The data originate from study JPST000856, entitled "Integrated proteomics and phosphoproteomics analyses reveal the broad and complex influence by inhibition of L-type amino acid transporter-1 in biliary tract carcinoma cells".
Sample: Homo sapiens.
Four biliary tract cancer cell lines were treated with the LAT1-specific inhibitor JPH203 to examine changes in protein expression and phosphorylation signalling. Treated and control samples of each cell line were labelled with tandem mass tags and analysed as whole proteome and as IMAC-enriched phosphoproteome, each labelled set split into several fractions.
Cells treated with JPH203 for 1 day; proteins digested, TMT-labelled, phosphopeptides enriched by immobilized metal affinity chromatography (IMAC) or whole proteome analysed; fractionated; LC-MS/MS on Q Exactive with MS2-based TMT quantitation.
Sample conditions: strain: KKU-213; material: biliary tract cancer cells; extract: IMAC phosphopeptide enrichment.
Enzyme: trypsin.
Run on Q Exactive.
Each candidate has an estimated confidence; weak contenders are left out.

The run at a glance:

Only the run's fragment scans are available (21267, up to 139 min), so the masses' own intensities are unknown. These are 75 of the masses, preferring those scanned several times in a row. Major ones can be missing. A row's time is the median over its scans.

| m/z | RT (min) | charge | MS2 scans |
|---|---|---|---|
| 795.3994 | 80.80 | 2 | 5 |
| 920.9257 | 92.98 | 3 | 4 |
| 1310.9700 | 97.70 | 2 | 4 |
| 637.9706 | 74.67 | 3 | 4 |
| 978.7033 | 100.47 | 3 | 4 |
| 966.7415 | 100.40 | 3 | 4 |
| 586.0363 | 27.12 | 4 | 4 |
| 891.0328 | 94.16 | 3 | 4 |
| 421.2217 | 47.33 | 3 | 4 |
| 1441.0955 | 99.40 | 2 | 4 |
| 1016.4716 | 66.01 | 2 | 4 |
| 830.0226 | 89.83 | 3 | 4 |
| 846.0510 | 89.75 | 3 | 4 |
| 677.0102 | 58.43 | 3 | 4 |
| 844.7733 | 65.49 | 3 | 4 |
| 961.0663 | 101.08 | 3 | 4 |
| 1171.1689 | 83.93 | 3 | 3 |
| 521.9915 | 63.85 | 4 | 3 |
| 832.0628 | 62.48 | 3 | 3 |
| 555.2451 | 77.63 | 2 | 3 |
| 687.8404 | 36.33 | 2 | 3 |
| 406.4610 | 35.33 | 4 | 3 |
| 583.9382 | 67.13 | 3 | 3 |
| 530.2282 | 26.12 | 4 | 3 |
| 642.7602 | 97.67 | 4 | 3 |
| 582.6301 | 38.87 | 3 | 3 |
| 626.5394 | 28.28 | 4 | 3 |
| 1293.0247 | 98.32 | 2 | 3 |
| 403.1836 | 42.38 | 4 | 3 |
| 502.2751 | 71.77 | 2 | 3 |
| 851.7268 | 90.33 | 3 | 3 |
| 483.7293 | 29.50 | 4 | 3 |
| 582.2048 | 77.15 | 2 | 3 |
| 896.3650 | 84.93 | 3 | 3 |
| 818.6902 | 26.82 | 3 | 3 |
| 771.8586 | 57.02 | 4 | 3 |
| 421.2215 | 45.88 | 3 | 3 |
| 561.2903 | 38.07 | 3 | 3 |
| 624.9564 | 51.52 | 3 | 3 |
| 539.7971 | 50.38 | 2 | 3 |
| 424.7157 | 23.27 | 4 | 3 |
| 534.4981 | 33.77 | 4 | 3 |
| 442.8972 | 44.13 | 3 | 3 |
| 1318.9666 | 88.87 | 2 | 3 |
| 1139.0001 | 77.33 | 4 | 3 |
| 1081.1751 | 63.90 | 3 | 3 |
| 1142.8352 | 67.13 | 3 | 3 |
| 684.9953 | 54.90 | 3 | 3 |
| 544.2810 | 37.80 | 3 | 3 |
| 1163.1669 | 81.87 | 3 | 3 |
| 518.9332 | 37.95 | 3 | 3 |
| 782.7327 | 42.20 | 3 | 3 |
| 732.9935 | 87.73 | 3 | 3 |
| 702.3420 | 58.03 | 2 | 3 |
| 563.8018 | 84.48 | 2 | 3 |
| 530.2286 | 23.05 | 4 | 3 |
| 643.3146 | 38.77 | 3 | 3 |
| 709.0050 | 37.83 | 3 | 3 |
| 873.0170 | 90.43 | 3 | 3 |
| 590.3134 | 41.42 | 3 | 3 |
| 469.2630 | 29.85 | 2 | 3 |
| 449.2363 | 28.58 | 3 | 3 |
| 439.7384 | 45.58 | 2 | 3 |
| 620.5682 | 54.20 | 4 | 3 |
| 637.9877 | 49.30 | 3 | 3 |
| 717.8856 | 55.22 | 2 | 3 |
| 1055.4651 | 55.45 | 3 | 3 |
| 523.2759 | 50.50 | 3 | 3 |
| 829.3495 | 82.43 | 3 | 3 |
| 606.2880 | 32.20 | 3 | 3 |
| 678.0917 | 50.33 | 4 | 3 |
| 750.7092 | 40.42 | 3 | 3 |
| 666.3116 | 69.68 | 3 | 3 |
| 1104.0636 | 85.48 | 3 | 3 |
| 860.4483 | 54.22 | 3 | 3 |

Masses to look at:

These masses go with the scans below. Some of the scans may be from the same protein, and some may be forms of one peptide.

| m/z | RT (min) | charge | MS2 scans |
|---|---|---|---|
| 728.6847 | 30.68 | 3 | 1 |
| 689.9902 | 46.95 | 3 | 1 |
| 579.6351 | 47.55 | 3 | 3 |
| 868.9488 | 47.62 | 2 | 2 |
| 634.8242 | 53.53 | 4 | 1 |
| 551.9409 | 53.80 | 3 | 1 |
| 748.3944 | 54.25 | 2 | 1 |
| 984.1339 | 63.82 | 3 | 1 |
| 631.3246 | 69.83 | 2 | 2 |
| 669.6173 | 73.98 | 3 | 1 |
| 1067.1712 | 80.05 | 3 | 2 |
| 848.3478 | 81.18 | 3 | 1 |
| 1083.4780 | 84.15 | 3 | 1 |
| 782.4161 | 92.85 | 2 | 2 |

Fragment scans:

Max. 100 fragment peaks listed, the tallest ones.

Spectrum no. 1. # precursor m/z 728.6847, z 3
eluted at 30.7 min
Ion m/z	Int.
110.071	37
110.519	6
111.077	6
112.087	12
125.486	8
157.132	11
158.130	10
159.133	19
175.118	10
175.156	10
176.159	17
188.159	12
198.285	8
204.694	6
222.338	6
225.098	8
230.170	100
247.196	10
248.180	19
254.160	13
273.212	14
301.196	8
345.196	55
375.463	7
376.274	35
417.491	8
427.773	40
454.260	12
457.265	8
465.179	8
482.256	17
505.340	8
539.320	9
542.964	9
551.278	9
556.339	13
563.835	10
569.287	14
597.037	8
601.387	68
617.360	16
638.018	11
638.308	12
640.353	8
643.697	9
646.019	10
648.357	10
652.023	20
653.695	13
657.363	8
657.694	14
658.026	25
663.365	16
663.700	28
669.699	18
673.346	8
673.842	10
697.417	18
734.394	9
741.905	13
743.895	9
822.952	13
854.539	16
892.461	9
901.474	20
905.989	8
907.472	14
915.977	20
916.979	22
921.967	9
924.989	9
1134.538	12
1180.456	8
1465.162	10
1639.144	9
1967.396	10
Fragment assignments: [(376.274, "y1 +K(tmt)"), (601.387, "y3 +PQ"), (301.196, "y3++"), (854.539, "y5 +PR"), (427.773, "y5++"), (345.196, "b1 +(tmt)-D"), (482.256, "b2 +H"), (569.287, "b3 +S"), (551.278, "b3-H2O"), (638.308, "b4-H2O"), (454.260, "a2"), (110.071, "H immonium"), (112.087, "R-NH3 immonium"), (230.170, "intact tag")]
Likeliest peptide: (tmt)-DHSSS(ph)RPSS(ph)PRPQK(tmt) 0.45; else (tmt)-DHSSSRPS(ph)S(ph)PRPQK(tmt) 0.30; else (tmt)-DHSS(ph)SRPSS(ph)PRPQK(tmt) 0.15
Too few site-determining ions to place the modification firmly.
Protein: BTB/POZ domain-containing protein 10 (BTBD10, Q9BSF8)

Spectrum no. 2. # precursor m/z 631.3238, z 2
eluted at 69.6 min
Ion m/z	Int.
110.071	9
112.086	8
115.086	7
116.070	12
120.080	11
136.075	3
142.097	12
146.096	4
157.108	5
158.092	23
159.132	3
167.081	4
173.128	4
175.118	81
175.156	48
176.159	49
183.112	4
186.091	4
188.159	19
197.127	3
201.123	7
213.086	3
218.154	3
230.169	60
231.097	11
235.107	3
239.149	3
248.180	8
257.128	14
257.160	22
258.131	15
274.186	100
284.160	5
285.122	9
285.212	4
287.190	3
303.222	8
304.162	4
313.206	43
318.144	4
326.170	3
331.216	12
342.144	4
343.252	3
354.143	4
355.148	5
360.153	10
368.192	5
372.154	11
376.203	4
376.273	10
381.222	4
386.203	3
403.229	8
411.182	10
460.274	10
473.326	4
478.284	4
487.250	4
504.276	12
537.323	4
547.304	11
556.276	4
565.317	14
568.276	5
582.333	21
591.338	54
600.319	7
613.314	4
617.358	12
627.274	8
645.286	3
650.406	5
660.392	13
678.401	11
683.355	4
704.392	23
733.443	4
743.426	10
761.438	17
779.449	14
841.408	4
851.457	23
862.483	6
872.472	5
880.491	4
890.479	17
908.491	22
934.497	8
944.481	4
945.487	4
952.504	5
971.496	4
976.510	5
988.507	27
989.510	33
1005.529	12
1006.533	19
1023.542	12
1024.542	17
Fragment assignments: [(175.118, "y1 +R"), (274.186, "y2 +V"), (403.229, "y3 +E"), (504.276, "y4 +T"), (617.358, "y5 +L"), (704.392, "y6 +S"), (851.457, "y7 +F"), (411.182, "b1 +(tmt)-T(ph)"), (645.286, "b3 +FS"), (157.108, "y1-H2O"), (158.092, "y1-NH3"), (257.160, "y2-NH3"), (386.203, "y3-NH3"), (487.250, "y4-NH3"), (460.274, "b2-H3PO4"), (547.304, "b3-H3PO4"), (627.274, "b3-H2O"), (660.392, "b4-H3PO4"), (761.438, "b5-H3PO4"), (841.408, "b5-H2O"), (890.479, "b6-H3PO4"), (582.333, "parent-H3PO4++"), (112.086, "R-NH3 immonium"), (120.080, "F immonium"), (230.169, "intact tag")]
Likeliest peptide: (tmt)-T(ph)FSLTEVR 0.99
Protein: Chromosome-associated kinesin KIF4A (KIF4A, O95239)

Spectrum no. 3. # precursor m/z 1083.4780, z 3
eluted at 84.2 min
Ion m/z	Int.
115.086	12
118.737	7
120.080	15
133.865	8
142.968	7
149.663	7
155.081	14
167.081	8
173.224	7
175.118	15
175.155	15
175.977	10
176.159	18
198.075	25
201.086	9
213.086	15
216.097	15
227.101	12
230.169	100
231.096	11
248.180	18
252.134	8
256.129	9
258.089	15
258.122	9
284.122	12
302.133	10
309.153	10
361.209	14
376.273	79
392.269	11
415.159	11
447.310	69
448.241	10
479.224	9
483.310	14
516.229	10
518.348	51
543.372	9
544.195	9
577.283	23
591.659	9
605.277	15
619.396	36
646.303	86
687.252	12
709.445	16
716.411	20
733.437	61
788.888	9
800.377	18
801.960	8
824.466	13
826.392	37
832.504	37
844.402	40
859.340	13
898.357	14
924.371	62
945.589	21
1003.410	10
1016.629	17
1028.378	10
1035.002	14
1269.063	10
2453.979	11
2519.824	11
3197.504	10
Fragment assignments: [(376.273, "y1 +K(tmt)"), (447.310, "y2 +A"), (518.348, "y3 +A"), (619.396, "y4 +T"), (733.437, "y5 +N"), (832.504, "y6 +V"), (945.589, "y7 +L"), (1016.629, "y8 +A"), (361.209, "b1 +(tmt)-M"), (448.241, "b2 +S"), (577.283, "b3 +E"), (716.411, "y5-NH3"), (646.303, "b4-H3PO4"), (844.402, "b6-H3PO4"), (924.371, "b6-H2O"), (201.086, "EA internal"), (213.086, "ET-H2O internal"), (216.097, "NT internal"), (231.096, "ET internal"), (258.089, "PC(cam) internal"), (284.122, "TEA-H2O internal"), (302.133, "TEA internal"), (120.080, "F immonium"), (230.169, "intact tag")]
Likeliest peptide: (tmt)-MSES(ph)PTPC(cam)S(ph)GSSFEETEALVNTAAK(tmt) 0.25; else (tmt)-MSES(ph)PTPC(cam)SGS(ph)SFEETEALVNTAAK(tmt) 0.25; else (tmt)-MSES(ph)PTPC(cam)SGSS(ph)FEETEALVNTAAK(tmt) 0.20; else (tmt)-MSES(ph)PTPC(cam)SGSSFEET(ph)EALVNTAAK(tmt) 0.20
Too few site-determining ions to place the modification firmly.
Protein: Transforming acidic coiled-coil-containing protein 2 (TACC2, O95359)

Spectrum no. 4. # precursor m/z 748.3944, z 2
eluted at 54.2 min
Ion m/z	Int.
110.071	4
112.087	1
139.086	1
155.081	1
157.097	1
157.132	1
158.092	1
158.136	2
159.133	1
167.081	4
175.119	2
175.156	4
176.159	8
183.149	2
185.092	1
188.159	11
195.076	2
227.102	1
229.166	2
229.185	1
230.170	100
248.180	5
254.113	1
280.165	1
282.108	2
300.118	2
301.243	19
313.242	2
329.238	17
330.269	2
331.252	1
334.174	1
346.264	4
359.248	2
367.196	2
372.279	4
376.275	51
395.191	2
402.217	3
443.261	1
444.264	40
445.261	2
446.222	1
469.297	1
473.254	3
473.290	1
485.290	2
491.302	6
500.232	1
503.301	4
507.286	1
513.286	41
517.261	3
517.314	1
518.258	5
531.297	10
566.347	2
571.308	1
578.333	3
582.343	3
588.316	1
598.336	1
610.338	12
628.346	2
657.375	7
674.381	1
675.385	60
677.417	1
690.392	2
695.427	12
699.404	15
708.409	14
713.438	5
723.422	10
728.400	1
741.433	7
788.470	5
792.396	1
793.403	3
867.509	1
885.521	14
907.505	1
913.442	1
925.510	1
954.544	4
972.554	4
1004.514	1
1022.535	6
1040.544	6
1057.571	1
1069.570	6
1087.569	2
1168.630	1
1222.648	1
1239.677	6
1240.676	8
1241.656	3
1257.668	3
Fragment assignments: [(376.275, "y1 +K(tmt)"), (491.302, "y2 +D"), (578.333, "y3 +S"), (675.385, "y4 +P"), (788.470, "y5 +L"), (885.521, "y6 +P"), (443.261, "y6++"), (329.238, "b1 +(tmt)-V"), (444.264, "b2 +D"), (359.248, "y1-NH3"), (473.290, "y2-H2O"), (657.375, "y4-H2O"), (867.509, "y6-H2O"), (954.544, "y7-H3PO4"), (1069.570, "y8-H3PO4"), (513.286, "b3-H3PO4"), (610.338, "b4-H3PO4"), (723.422, "b5-H3PO4"), (907.505, "b7-H3PO4"), (1022.535, "b8-H3PO4"), (301.243, "a1"), (699.404, "parent-H3PO4++"), (157.097, "PS-CO internal"), (167.081, "PS-H2O internal"), (185.092, "PS internal"), (282.108, "PSD-H2O internal"), (300.118, "PSD internal"), (230.170, "intact tag")]
Likeliest peptide: (tmt)-VDS(ph)PLPSDK(tmt) 0.99
Protein: Transmembrane protein 115 (TMEM115, Q12893)

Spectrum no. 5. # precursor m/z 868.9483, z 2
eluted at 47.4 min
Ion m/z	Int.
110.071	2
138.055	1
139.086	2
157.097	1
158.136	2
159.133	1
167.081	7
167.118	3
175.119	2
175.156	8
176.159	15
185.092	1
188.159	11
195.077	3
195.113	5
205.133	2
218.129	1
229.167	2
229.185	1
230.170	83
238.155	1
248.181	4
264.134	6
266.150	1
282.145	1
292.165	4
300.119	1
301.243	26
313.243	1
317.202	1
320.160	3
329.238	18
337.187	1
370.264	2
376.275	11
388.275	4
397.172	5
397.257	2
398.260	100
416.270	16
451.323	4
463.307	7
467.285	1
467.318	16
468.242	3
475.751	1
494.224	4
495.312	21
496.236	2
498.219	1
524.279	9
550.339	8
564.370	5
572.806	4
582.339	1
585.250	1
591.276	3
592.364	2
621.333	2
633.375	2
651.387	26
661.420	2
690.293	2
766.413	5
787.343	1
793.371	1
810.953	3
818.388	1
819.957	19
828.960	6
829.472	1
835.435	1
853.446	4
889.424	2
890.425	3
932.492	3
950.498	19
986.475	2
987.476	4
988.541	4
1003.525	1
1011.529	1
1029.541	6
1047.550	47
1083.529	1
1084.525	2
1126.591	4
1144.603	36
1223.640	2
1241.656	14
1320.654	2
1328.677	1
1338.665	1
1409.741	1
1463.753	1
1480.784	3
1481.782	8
Fragment assignments: [(376.275, "y1 +K(tmt)"), (463.307, "y2 +S"), (550.339, "y3 +S"), (651.387, "y4 +T"), (766.413, "y5 +D"), (853.446, "y6 +S"), (950.498, "y7 +P"), (475.751, "y7++"), (1047.550, "y8 +P"), (524.279, "y8++"), (1144.603, "y9 +P"), (572.806, "y9++"), (1241.656, "y10 +P"), (621.333, "y10++"), (329.238, "b1 +(tmt)-V"), (496.236, "b2 +S(ph)"), (633.375, "y4-H2O"), (835.435, "y6-H2O"), (932.492, "y7-H2O"), (1029.541, "y8-H2O"), (1126.591, "y9-H2O"), (1223.640, "y10-H2O"), (398.260, "b2-H3PO4"), (495.312, "b3-H3PO4"), (592.364, "b4-H3PO4"), (301.243, "a1"), (468.242, "a2"), (819.957, "parent-H3PO4++"), (157.097, "PS-CO internal"), (167.081, "PS-H2O internal"), (167.118, "PP-CO internal"), (185.092, "PS internal"), (195.113, "PP internal"), (264.134, "PPS-H2O internal"), (282.145, "PPS internal"), (292.165, "PPP internal"), (300.119, "PSD internal"), (397.172, "PPSD internal"), (494.224, "PPPSD internal"), (498.219, "PPSDT internal"), (585.250, "PPSDTS internal"), (591.276, "PPPPSD internal"), (230.170, "intact tag")]
Likeliest peptide: (tmt)-VS(ph)PPPPSDTSSK(tmt) 0.99
Protein: Zinc finger protein SNAI2 (SNAI2, O43623)

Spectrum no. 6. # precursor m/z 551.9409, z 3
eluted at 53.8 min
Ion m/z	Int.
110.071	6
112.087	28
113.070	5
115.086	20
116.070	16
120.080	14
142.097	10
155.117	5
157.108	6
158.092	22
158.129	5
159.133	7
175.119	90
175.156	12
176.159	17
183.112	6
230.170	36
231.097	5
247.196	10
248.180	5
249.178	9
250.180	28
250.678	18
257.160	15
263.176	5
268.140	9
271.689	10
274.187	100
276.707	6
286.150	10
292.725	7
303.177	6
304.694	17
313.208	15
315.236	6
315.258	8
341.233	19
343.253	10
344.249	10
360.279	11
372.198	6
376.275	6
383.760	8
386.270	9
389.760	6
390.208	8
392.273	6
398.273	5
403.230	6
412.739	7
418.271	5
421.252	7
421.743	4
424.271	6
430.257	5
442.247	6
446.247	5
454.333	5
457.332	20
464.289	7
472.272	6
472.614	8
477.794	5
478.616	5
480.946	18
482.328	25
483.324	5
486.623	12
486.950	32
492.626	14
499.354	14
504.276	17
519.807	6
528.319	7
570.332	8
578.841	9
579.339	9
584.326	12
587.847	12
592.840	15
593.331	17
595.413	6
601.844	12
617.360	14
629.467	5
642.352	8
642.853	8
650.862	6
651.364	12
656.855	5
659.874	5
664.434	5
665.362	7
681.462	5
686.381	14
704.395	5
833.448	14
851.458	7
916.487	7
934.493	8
Relative to scan 2, this peptide measures about 392.17 Da heavier. Recurring here: scan 2's y1, y2, y3, y4 and y5.
Fragment assignments: [(175.119, "y1 +R"), (274.187, "y2 +V"), (403.230, "y3 +E"), (504.276, "y4 +T"), (617.360, "y5 +L"), (386.270, "b1 +(tmt)-R"), (271.689, "b2++ +R"), (157.108, "y1-H2O"), (158.092, "y1-NH3"), (257.160, "y2-NH3"), (686.381, "y6-H3PO4"), (833.448, "y7-H3PO4"), (263.176, "b2-NH3++"), (313.208, "b3-H3PO4++"), (112.087, "R-NH3 immonium"), (120.080, "F immonium"), (230.170, "intact tag")]
Likeliest peptide: (tmt)-RRT(ph)FS(ph)LTEVR 0.95; else (tmt)-RRT(ph)FSLT(ph)EVR 0.05
Too few site-determining ions to place the modification firmly.
Protein: Chromosome-associated kinesin KIF4A (KIF4A, O95239)

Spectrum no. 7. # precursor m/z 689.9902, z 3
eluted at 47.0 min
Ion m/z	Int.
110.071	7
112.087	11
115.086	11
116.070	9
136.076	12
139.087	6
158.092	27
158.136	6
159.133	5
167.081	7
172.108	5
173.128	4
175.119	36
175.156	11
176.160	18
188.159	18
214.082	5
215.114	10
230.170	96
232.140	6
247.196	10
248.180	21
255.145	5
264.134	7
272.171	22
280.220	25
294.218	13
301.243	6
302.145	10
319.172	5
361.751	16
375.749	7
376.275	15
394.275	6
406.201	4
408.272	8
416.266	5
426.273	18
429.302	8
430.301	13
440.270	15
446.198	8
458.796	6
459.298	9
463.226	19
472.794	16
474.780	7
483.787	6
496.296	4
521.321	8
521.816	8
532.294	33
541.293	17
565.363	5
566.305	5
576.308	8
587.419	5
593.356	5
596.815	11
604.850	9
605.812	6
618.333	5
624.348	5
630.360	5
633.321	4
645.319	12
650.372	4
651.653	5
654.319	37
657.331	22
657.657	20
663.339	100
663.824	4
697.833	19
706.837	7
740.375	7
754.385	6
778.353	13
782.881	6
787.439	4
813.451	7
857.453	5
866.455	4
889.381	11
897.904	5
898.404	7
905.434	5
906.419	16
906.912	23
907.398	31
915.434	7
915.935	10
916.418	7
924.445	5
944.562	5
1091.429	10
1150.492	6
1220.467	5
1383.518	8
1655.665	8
Fragment assignments: [(175.119, "y1 +R"), (232.140, "y2 +G"), (319.172, "y3 +S"), (406.201, "y4 +S"), (463.226, "y5 +G"), (576.308, "y6 +L"), (663.339, "y7 +S"), (294.218, "b1++ +(tmt)-K(tmt)"), (375.749, "b2++ +Y"), (440.270, "b3++ +E"), (158.092, "y1-NH3"), (215.114, "y2-NH3"), (302.145, "y3-NH3"), (446.198, "y5-NH3"), (474.780, "b4-H3PO4++"), (532.294, "b5-H3PO4++"), (596.815, "b6-H3PO4++"), (754.385, "b9-H3PO4++"), (657.331, "parent-H3PO4+++"), (112.087, "R-NH3 immonium"), (136.076, "Y immonium"), (230.170, "intact tag")]
Likeliest peptide: (tmt)-K(tmt)YES(ph)DEDSLGSSGR 0.99
Protein: Eukaryotic elongation factor 2 kinase (EEF2K, O00418)

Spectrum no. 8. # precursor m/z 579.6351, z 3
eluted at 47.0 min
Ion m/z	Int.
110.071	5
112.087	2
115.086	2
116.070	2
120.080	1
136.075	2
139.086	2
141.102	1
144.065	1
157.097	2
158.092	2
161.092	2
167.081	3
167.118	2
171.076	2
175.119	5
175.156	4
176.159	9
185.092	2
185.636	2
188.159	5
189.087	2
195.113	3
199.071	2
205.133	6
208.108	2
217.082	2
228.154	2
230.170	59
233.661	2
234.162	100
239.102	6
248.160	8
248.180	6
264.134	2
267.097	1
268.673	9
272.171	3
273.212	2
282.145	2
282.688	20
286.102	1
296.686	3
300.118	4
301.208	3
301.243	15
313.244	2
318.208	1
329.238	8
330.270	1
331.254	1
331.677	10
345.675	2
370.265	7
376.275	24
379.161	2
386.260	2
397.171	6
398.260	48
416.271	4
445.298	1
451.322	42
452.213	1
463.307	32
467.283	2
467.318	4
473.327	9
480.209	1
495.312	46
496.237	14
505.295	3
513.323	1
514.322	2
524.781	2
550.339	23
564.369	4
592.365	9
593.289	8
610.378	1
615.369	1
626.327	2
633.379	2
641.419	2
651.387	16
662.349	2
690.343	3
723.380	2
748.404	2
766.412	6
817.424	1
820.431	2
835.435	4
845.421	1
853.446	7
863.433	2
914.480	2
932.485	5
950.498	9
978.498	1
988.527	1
Same neutral mass as scan 5, at another charge and at about the same time. Recurring here: scan 5's b2, y1, y2, y3, y4, y5, y6 and y7.
Fragment assignments: [(376.275, "y1 +K(tmt)"), (463.307, "y2 +S"), (550.339, "y3 +S"), (651.387, "y4 +T"), (766.412, "y5 +D"), (853.446, "y6 +S"), (950.498, "y7 +P"), (329.238, "b1 +(tmt)-V"), (496.237, "b2 +S(ph)"), (593.289, "b3 +P"), (690.343, "b4 +P"), (445.298, "y2-H2O"), (633.379, "y4-H2O"), (748.404, "y5-H2O"), (835.435, "y6-H2O"), (932.485, "y7-H2O"), (398.260, "b2-H3PO4"), (495.312, "b3-H3PO4"), (592.365, "b4-H3PO4"), (988.527, "b8-H3PO4"), (301.243, "a1"), (662.349, "a4"), (264.134, "PPS-H2O internal"), (282.145, "PPS internal"), (300.118, "PSD internal"), (397.171, "PPSD internal"), (230.170, "intact tag")]
Likeliest peptide: (tmt)-VS(ph)PPPPSDTSSK(tmt) 0.99
Protein: Zinc finger protein SNAI2 (SNAI2, O43623)

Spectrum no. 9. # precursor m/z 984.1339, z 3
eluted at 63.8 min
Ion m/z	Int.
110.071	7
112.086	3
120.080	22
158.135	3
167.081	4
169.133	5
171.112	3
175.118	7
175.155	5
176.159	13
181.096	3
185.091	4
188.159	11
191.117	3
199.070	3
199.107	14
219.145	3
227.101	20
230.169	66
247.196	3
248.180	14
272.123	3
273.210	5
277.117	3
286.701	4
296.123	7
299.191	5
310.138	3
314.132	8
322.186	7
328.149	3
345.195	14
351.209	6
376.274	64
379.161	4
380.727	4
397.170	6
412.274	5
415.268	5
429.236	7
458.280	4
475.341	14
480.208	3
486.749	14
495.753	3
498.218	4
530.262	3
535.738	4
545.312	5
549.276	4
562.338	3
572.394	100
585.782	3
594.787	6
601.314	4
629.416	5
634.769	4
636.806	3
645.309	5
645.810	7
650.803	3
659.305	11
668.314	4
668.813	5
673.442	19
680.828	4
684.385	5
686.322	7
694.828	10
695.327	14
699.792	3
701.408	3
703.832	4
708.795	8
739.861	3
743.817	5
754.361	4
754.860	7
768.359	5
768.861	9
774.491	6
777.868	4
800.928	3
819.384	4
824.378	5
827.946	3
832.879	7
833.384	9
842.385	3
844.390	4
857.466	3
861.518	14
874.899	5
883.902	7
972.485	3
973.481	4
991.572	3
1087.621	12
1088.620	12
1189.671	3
Fragment assignments: [(376.274, "y1 +K(tmt)"), (475.341, "y2 +V"), (572.394, "y3 +P"), (286.701, "y3++"), (673.442, "y4 +T"), (774.491, "y5 +T"), (861.518, "y6 +S"), (1087.621, "y8 +PE"), (345.195, "b1 +(tmt)-D"), (458.280, "b2 +L"), (545.312, "b3 +S"), (701.408, "b4 +R"), (351.209, "b4++"), (535.738, "b7++ +SS(ph)D"), (743.817, "b11++"), (684.385, "b4-NH3"), (857.466, "b6-H3PO4"), (429.236, "b6-H3PO4++"), (972.485, "b7-H3PO4"), (486.749, "b7-H3PO4++"), (530.262, "b8-H3PO4++"), (594.787, "b9-H3PO4++"), (634.769, "b9-H2O++"), (659.305, "b10-H3PO4++"), (694.828, "b11-H3PO4++"), (768.359, "b12-H3PO4++"), (832.879, "b13-H3PO4++"), (171.112, "TP-CO internal"), (181.096, "TP-H2O internal"), (199.107, "TP internal"), (227.101, "PE internal"), (277.117, "FE internal"), (296.123, "PES-H2O internal"), (310.138, "ETP-H2O internal"), (314.132, "PES internal"), (328.149, "ETP internal"), (112.086, "R-NH3 immonium"), (120.080, "F immonium"), (230.169, "intact tag"), (695.327, "b11-H3PO4++ isotope"), (833.384, "b13-H3PO4++ isotope"), (973.481, "b7-H3PO4 isotope"), (1088.620, "y8 isotope")]
Likeliest peptide: (tmt)-DLSRSS(ph)DSEEAFETPESTTPVK(tmt) 0.60; else (tmt)-DLSRS(ph)SDSEEAFETPESTTPVK(tmt) 0.35
Too few site-determining ions to place the modification firmly.
Protein: Transforming acidic coiled-coil-containing protein 2 (TACC2, O95359)

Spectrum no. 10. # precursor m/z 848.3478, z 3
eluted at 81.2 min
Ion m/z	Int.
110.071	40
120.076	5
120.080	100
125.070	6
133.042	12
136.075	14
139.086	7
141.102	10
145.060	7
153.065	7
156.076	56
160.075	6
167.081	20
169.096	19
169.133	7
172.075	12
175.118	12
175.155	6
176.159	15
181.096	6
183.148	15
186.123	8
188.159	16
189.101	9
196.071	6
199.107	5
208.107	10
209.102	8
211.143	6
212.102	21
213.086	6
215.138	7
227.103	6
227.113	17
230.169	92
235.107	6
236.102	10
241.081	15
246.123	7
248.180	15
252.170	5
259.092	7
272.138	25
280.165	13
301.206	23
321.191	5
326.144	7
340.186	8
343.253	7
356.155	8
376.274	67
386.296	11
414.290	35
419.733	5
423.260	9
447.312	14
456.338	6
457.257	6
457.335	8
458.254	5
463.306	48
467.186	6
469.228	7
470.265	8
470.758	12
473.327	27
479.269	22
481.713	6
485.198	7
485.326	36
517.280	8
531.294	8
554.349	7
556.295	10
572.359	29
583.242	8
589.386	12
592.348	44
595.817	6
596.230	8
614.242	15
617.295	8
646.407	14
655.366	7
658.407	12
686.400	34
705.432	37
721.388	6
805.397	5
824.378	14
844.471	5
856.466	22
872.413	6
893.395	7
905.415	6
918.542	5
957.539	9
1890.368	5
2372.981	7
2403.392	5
Fragment assignments: [(156.076, "y1 +H"), (227.113, "y2 +A"), (356.155, "y3 +E"), (485.198, "y4 +E"), (614.242, "y5 +E"), (824.378, "y7 +PI"), (301.206, "b1 +(tmt)-A"), (414.290, "b2 +L"), (485.326, "b3 +A"), (572.359, "b4 +S"), (686.400, "b5 +N"), (209.102, "y2-H2O"), (467.186, "y4-H2O"), (596.230, "y5-H2O"), (893.395, "y8-H3PO4"), (554.349, "b4-H2O"), (856.466, "b7-H3PO4"), (386.296, "a2"), (457.335, "a3"), (658.407, "a5"), (340.186, "PIE internal"), (469.228, "PIEE internal"), (110.071, "H immonium"), (120.080, "F immonium"), (133.042, "C(cam) immonium"), (230.169, "intact tag")]
Likeliest peptide: (tmt)-ALASNT(ph)SFFSGC(cam)S(ph)PIEEEAH 0.50; else (tmt)-ALASNTS(ph)FFSGC(cam)S(ph)PIEEEAH 0.20; else (tmt)-ALASNT(ph)SFFS(ph)GC(cam)SPIEEEAH 0.15; else (tmt)-ALASNTSFFS(ph)GC(cam)S(ph)PIEEEAH 0.10
Too few site-determining ions to place the modification firmly.
Protein: Chromosome-associated kinesin KIF4A (KIF4A, O95239) (or a close relative)

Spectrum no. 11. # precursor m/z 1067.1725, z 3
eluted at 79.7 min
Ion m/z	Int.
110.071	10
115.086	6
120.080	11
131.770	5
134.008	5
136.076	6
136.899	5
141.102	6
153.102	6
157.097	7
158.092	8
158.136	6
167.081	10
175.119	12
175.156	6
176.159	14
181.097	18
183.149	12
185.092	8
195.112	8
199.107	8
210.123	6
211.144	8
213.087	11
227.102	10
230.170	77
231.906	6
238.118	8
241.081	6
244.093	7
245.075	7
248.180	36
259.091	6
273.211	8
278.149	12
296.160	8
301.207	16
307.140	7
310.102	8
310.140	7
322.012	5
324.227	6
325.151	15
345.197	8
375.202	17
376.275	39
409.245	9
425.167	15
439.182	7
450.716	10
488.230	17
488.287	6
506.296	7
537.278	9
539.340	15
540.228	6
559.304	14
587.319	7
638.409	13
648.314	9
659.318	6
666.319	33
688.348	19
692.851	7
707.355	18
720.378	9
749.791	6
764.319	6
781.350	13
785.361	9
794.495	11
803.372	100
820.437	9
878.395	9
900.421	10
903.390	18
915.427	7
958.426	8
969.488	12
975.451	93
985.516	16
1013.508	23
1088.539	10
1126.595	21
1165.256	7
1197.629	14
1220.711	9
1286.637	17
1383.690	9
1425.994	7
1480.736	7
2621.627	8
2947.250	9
Fragment assignments: no ion series assigned
Likeliest peptide: not identified

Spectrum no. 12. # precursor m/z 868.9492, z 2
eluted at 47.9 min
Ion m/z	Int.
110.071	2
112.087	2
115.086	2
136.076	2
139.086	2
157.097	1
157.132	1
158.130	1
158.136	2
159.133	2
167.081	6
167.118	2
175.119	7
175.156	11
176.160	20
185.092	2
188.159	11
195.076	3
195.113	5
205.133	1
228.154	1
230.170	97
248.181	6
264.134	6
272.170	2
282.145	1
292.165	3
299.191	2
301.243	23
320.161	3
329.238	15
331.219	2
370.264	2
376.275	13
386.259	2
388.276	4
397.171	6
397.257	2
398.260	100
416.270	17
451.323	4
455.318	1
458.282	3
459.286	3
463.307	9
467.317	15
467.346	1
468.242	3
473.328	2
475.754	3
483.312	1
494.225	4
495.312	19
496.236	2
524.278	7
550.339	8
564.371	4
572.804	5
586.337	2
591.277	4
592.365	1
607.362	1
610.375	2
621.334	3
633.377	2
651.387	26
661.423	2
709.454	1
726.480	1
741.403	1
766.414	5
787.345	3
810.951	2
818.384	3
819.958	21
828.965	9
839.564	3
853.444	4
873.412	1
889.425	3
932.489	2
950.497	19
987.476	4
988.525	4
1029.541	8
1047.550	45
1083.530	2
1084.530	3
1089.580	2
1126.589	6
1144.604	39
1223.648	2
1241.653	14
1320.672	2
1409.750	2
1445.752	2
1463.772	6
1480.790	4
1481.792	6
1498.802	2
Same neutral mass as scan 8, in a different charge state. Shared peaks include scan 8's b2, y1, y2, y3, y4, y5, y6 and y7.
Fragment assignments: [(376.275, "y1 +K(tmt)"), (463.307, "y2 +S"), (550.339, "y3 +S"), (651.387, "y4 +T"), (766.414, "y5 +D"), (853.444, "y6 +S"), (950.497, "y7 +P"), (475.754, "y7++"), (1047.550, "y8 +P"), (524.278, "y8++"), (1144.604, "y9 +P"), (572.804, "y9++"), (1241.653, "y10 +P"), (621.334, "y10++"), (329.238, "b1 +(tmt)-V"), (496.236, "b2 +S(ph)"), (633.377, "y4-H2O"), (932.489, "y7-H2O"), (1029.541, "y8-H2O"), (1126.589, "y9-H2O"), (1223.648, "y10-H2O"), (398.260, "b2-H3PO4"), (495.312, "b3-H3PO4"), (592.365, "b4-H3PO4"), (988.525, "b8-H3PO4"), (1089.580, "b9-H3PO4"), (301.243, "a1"), (468.242, "a2"), (819.958, "parent-H3PO4++"), (157.097, "PS-CO internal"), (167.081, "PS-H2O internal"), (167.118, "PP-CO internal"), (185.092, "PS internal"), (195.113, "PP internal"), (264.134, "PPS-H2O internal"), (282.145, "PPS internal"), (292.165, "PPP internal"), (397.171, "PPSD internal"), (494.225, "PPPSD internal"), (591.277, "PPPPSD internal"), (230.170, "intact tag")]
Likeliest peptide: (tmt)-VS(ph)PPPPSDTSSK(tmt) 0.99
Protein: Zinc finger protein SNAI2 (SNAI2, O43623)

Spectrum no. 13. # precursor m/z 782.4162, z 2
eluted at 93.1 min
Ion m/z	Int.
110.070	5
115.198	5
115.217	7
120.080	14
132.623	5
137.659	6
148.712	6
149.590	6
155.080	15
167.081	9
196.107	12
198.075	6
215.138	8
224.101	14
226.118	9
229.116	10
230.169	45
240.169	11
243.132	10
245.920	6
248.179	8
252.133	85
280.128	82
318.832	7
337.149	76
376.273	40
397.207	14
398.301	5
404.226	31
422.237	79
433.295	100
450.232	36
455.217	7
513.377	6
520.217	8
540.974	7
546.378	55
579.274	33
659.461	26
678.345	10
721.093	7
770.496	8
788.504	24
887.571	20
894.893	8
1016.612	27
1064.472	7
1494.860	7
Fragment assignments: [(376.273, "y1 +K(tmt)"), (433.295, "y2 +G"), (546.378, "y3 +L"), (659.461, "y4 +L"), (788.504, "y5 +E"), (887.571, "y6 +V"), (1016.612, "y7 +E"), (770.496, "y5-H2O"), (280.128, "b3-H3PO4"), (337.149, "b4-H3PO4"), (450.232, "b5-H3PO4"), (579.274, "b6-H3PO4"), (678.345, "b7-H3PO4"), (155.080, "PG internal"), (215.138, "IE-CO internal"), (229.116, "EV internal"), (243.132, "IE internal"), (397.207, "PGIE internal"), (230.169, "intact tag")]
Likeliest peptide: (ac)-AS(ph)PGIEVELLGK(tmt) 0.99
Protein: Up-regulator of cell proliferation (URGCP, Q8TCY9)

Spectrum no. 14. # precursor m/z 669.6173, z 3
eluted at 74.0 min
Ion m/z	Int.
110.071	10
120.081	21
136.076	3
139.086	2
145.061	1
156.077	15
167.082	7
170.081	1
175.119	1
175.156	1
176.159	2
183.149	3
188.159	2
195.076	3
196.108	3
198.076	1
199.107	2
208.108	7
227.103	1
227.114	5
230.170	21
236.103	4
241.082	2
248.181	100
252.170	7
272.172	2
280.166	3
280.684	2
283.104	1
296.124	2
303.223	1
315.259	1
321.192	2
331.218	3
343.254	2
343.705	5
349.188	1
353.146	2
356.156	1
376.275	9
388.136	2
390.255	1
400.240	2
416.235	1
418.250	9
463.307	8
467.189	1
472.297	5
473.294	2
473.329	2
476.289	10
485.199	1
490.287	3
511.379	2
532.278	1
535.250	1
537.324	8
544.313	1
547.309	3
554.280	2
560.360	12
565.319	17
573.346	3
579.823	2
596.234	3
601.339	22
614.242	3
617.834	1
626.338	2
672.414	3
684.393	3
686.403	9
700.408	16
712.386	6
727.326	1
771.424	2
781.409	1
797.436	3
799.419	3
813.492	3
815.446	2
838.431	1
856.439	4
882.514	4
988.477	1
Fragment assignments: [(156.077, "y1 +H"), (227.114, "y2 +A"), (356.156, "y3 +E"), (485.199, "y4 +E"), (614.242, "y5 +E"), (727.326, "y6 +I"), (331.218, "b1 +(tmt)-T"), (418.250, "b2 +S"), (565.319, "b3 +F"), (712.386, "b4 +F"), (799.419, "b5 +S"), (856.439, "b6 +G"), (467.189, "y4-H2O"), (596.234, "y5-H2O"), (400.240, "b2-H2O"), (547.309, "b3-H2O"), (781.409, "b5-H2O"), (838.431, "b6-H2O"), (303.223, "a1"), (390.255, "a2"), (537.324, "a3"), (684.393, "a4"), (771.424, "a5"), (388.136, "EEE internal"), (110.071, "H immonium"), (120.081, "F immonium"), (230.170, "intact tag")]
Likeliest peptide: (tmt)-TSFFSGC(cam)S(ph)PIEEEAH 0.99
Protein: Chromosome-associated kinesin KIF4A (KIF4A, O95239) (or a close relative)

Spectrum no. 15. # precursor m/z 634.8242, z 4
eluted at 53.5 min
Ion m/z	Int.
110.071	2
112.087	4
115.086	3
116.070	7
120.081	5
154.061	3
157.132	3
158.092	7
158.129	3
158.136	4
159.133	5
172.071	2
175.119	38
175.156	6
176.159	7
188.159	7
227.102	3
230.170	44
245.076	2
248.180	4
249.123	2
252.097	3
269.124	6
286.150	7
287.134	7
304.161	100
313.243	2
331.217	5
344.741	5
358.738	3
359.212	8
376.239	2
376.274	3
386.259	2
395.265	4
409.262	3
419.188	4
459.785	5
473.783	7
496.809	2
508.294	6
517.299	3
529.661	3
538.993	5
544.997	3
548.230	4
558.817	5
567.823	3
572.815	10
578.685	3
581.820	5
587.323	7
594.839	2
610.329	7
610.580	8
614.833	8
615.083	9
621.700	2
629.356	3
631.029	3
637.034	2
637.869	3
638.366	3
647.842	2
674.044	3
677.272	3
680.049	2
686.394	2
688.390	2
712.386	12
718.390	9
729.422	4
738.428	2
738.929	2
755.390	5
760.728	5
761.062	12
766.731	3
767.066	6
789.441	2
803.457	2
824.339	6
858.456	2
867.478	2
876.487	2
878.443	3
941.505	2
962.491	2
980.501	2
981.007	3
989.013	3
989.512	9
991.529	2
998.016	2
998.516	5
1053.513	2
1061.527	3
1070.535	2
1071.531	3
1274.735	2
Fragment assignments: [(175.119, "y1 +R"), (304.161, "y2 +E"), (419.188, "y3 +D"), (548.230, "y4 +E"), (677.272, "y5 +E"), (824.339, "y6 +F"), (647.842, "y8++ +LK(tmt)"), (359.212, "b1 +(tmt)-E"), (358.738, "b2++ +K(tmt)"), (409.262, "b3++ +T"), (473.783, "b4++ +E"), (158.092, "y1-NH3"), (286.150, "y2-H2O"), (287.134, "y2-NH3"), (508.294, "b5-H3PO4++"), (572.815, "b6-H3PO4++"), (629.356, "b7-H3PO4++"), (331.217, "a1"), (610.329, "parent-H3PO4++++"), (245.076, "ED internal"), (112.087, "R-NH3 immonium"), (120.081, "F immonium"), (230.170, "intact tag"), (610.580, "parent-H3PO4++++ isotope")]
Likeliest peptide: (tmt)-EK(tmt)TES(ph)ELK(tmt)FEEDER 0.98
Protein: Microtubule-actin cross-linking factor 1, isoforms 6/7 (MACF1, O94854)

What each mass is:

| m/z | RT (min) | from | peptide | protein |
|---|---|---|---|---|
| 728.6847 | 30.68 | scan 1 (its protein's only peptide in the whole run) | (tmt)-DHSSS(ph)RPSS(ph)PRPQK(tmt) (site uncertain) | BTBD10 (rests on one peptide) |
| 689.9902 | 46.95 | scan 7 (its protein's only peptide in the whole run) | (tmt)-K(tmt)YES(ph)DEDSLGSSGR | EEF2K (rests on one peptide) |
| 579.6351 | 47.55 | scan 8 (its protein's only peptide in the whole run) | (tmt)-VS(ph)PPPPSDTSSK(tmt) | SNAI2 (rests on one peptide) |
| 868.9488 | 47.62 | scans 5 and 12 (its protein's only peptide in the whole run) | (tmt)-VS(ph)PPPPSDTSSK(tmt) | SNAI2 (rests on one peptide) |
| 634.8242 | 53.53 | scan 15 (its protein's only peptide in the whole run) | (tmt)-EK(tmt)TES(ph)ELK(tmt)FEEDER | MACF1 (rests on one peptide) |
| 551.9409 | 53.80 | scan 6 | (tmt)-RRT(ph)FS(ph)LTEVR (site uncertain) | KIF4A |
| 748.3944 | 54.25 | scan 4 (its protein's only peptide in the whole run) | (tmt)-VDS(ph)PLPSDK(tmt) | TMEM115 (rests on one peptide) |
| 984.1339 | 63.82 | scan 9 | (tmt)-DLSRSS(ph)DSEEAFETPESTTPVK(tmt) (site uncertain) | TACC2 |
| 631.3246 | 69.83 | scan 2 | (tmt)-T(ph)FSLTEVR | KIF4A |
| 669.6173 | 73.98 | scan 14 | (tmt)-TSFFSGC(cam)S(ph)PIEEEAH | KIF4A (or a close relative) |
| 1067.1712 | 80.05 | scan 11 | unassigned | - |
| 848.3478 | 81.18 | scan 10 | (tmt)-ALASNT(ph)SFFSGC(cam)S(ph)PIEEEAH (site uncertain) | KIF4A (or a close relative) |
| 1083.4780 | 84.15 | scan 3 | (tmt)-MSES(ph)PTPC(cam)S(ph)GSSFEETEALVNTAAK(tmt) (site uncertain) | TACC2 |
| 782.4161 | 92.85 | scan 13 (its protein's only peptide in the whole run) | (ac)-AS(ph)PGIEVELLGK(tmt) | URGCP (rests on one peptide) |

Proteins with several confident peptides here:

- Scans 2, 6, 10 and 14: 4 peptides of Chromosome-associated kinesin KIF4A (KIF4A, O95239). These scans cover residues 797-806 and 1213-1232 of its 1232 residues. 2 of the peptides could also come from a close relative.
- Scans 3 and 9: 2 peptides of Transforming acidic coiled-coil-containing protein 2 (TACC2, O95359). These scans cover residues 1942-1963 and 2566-2590 of its 2948 residues.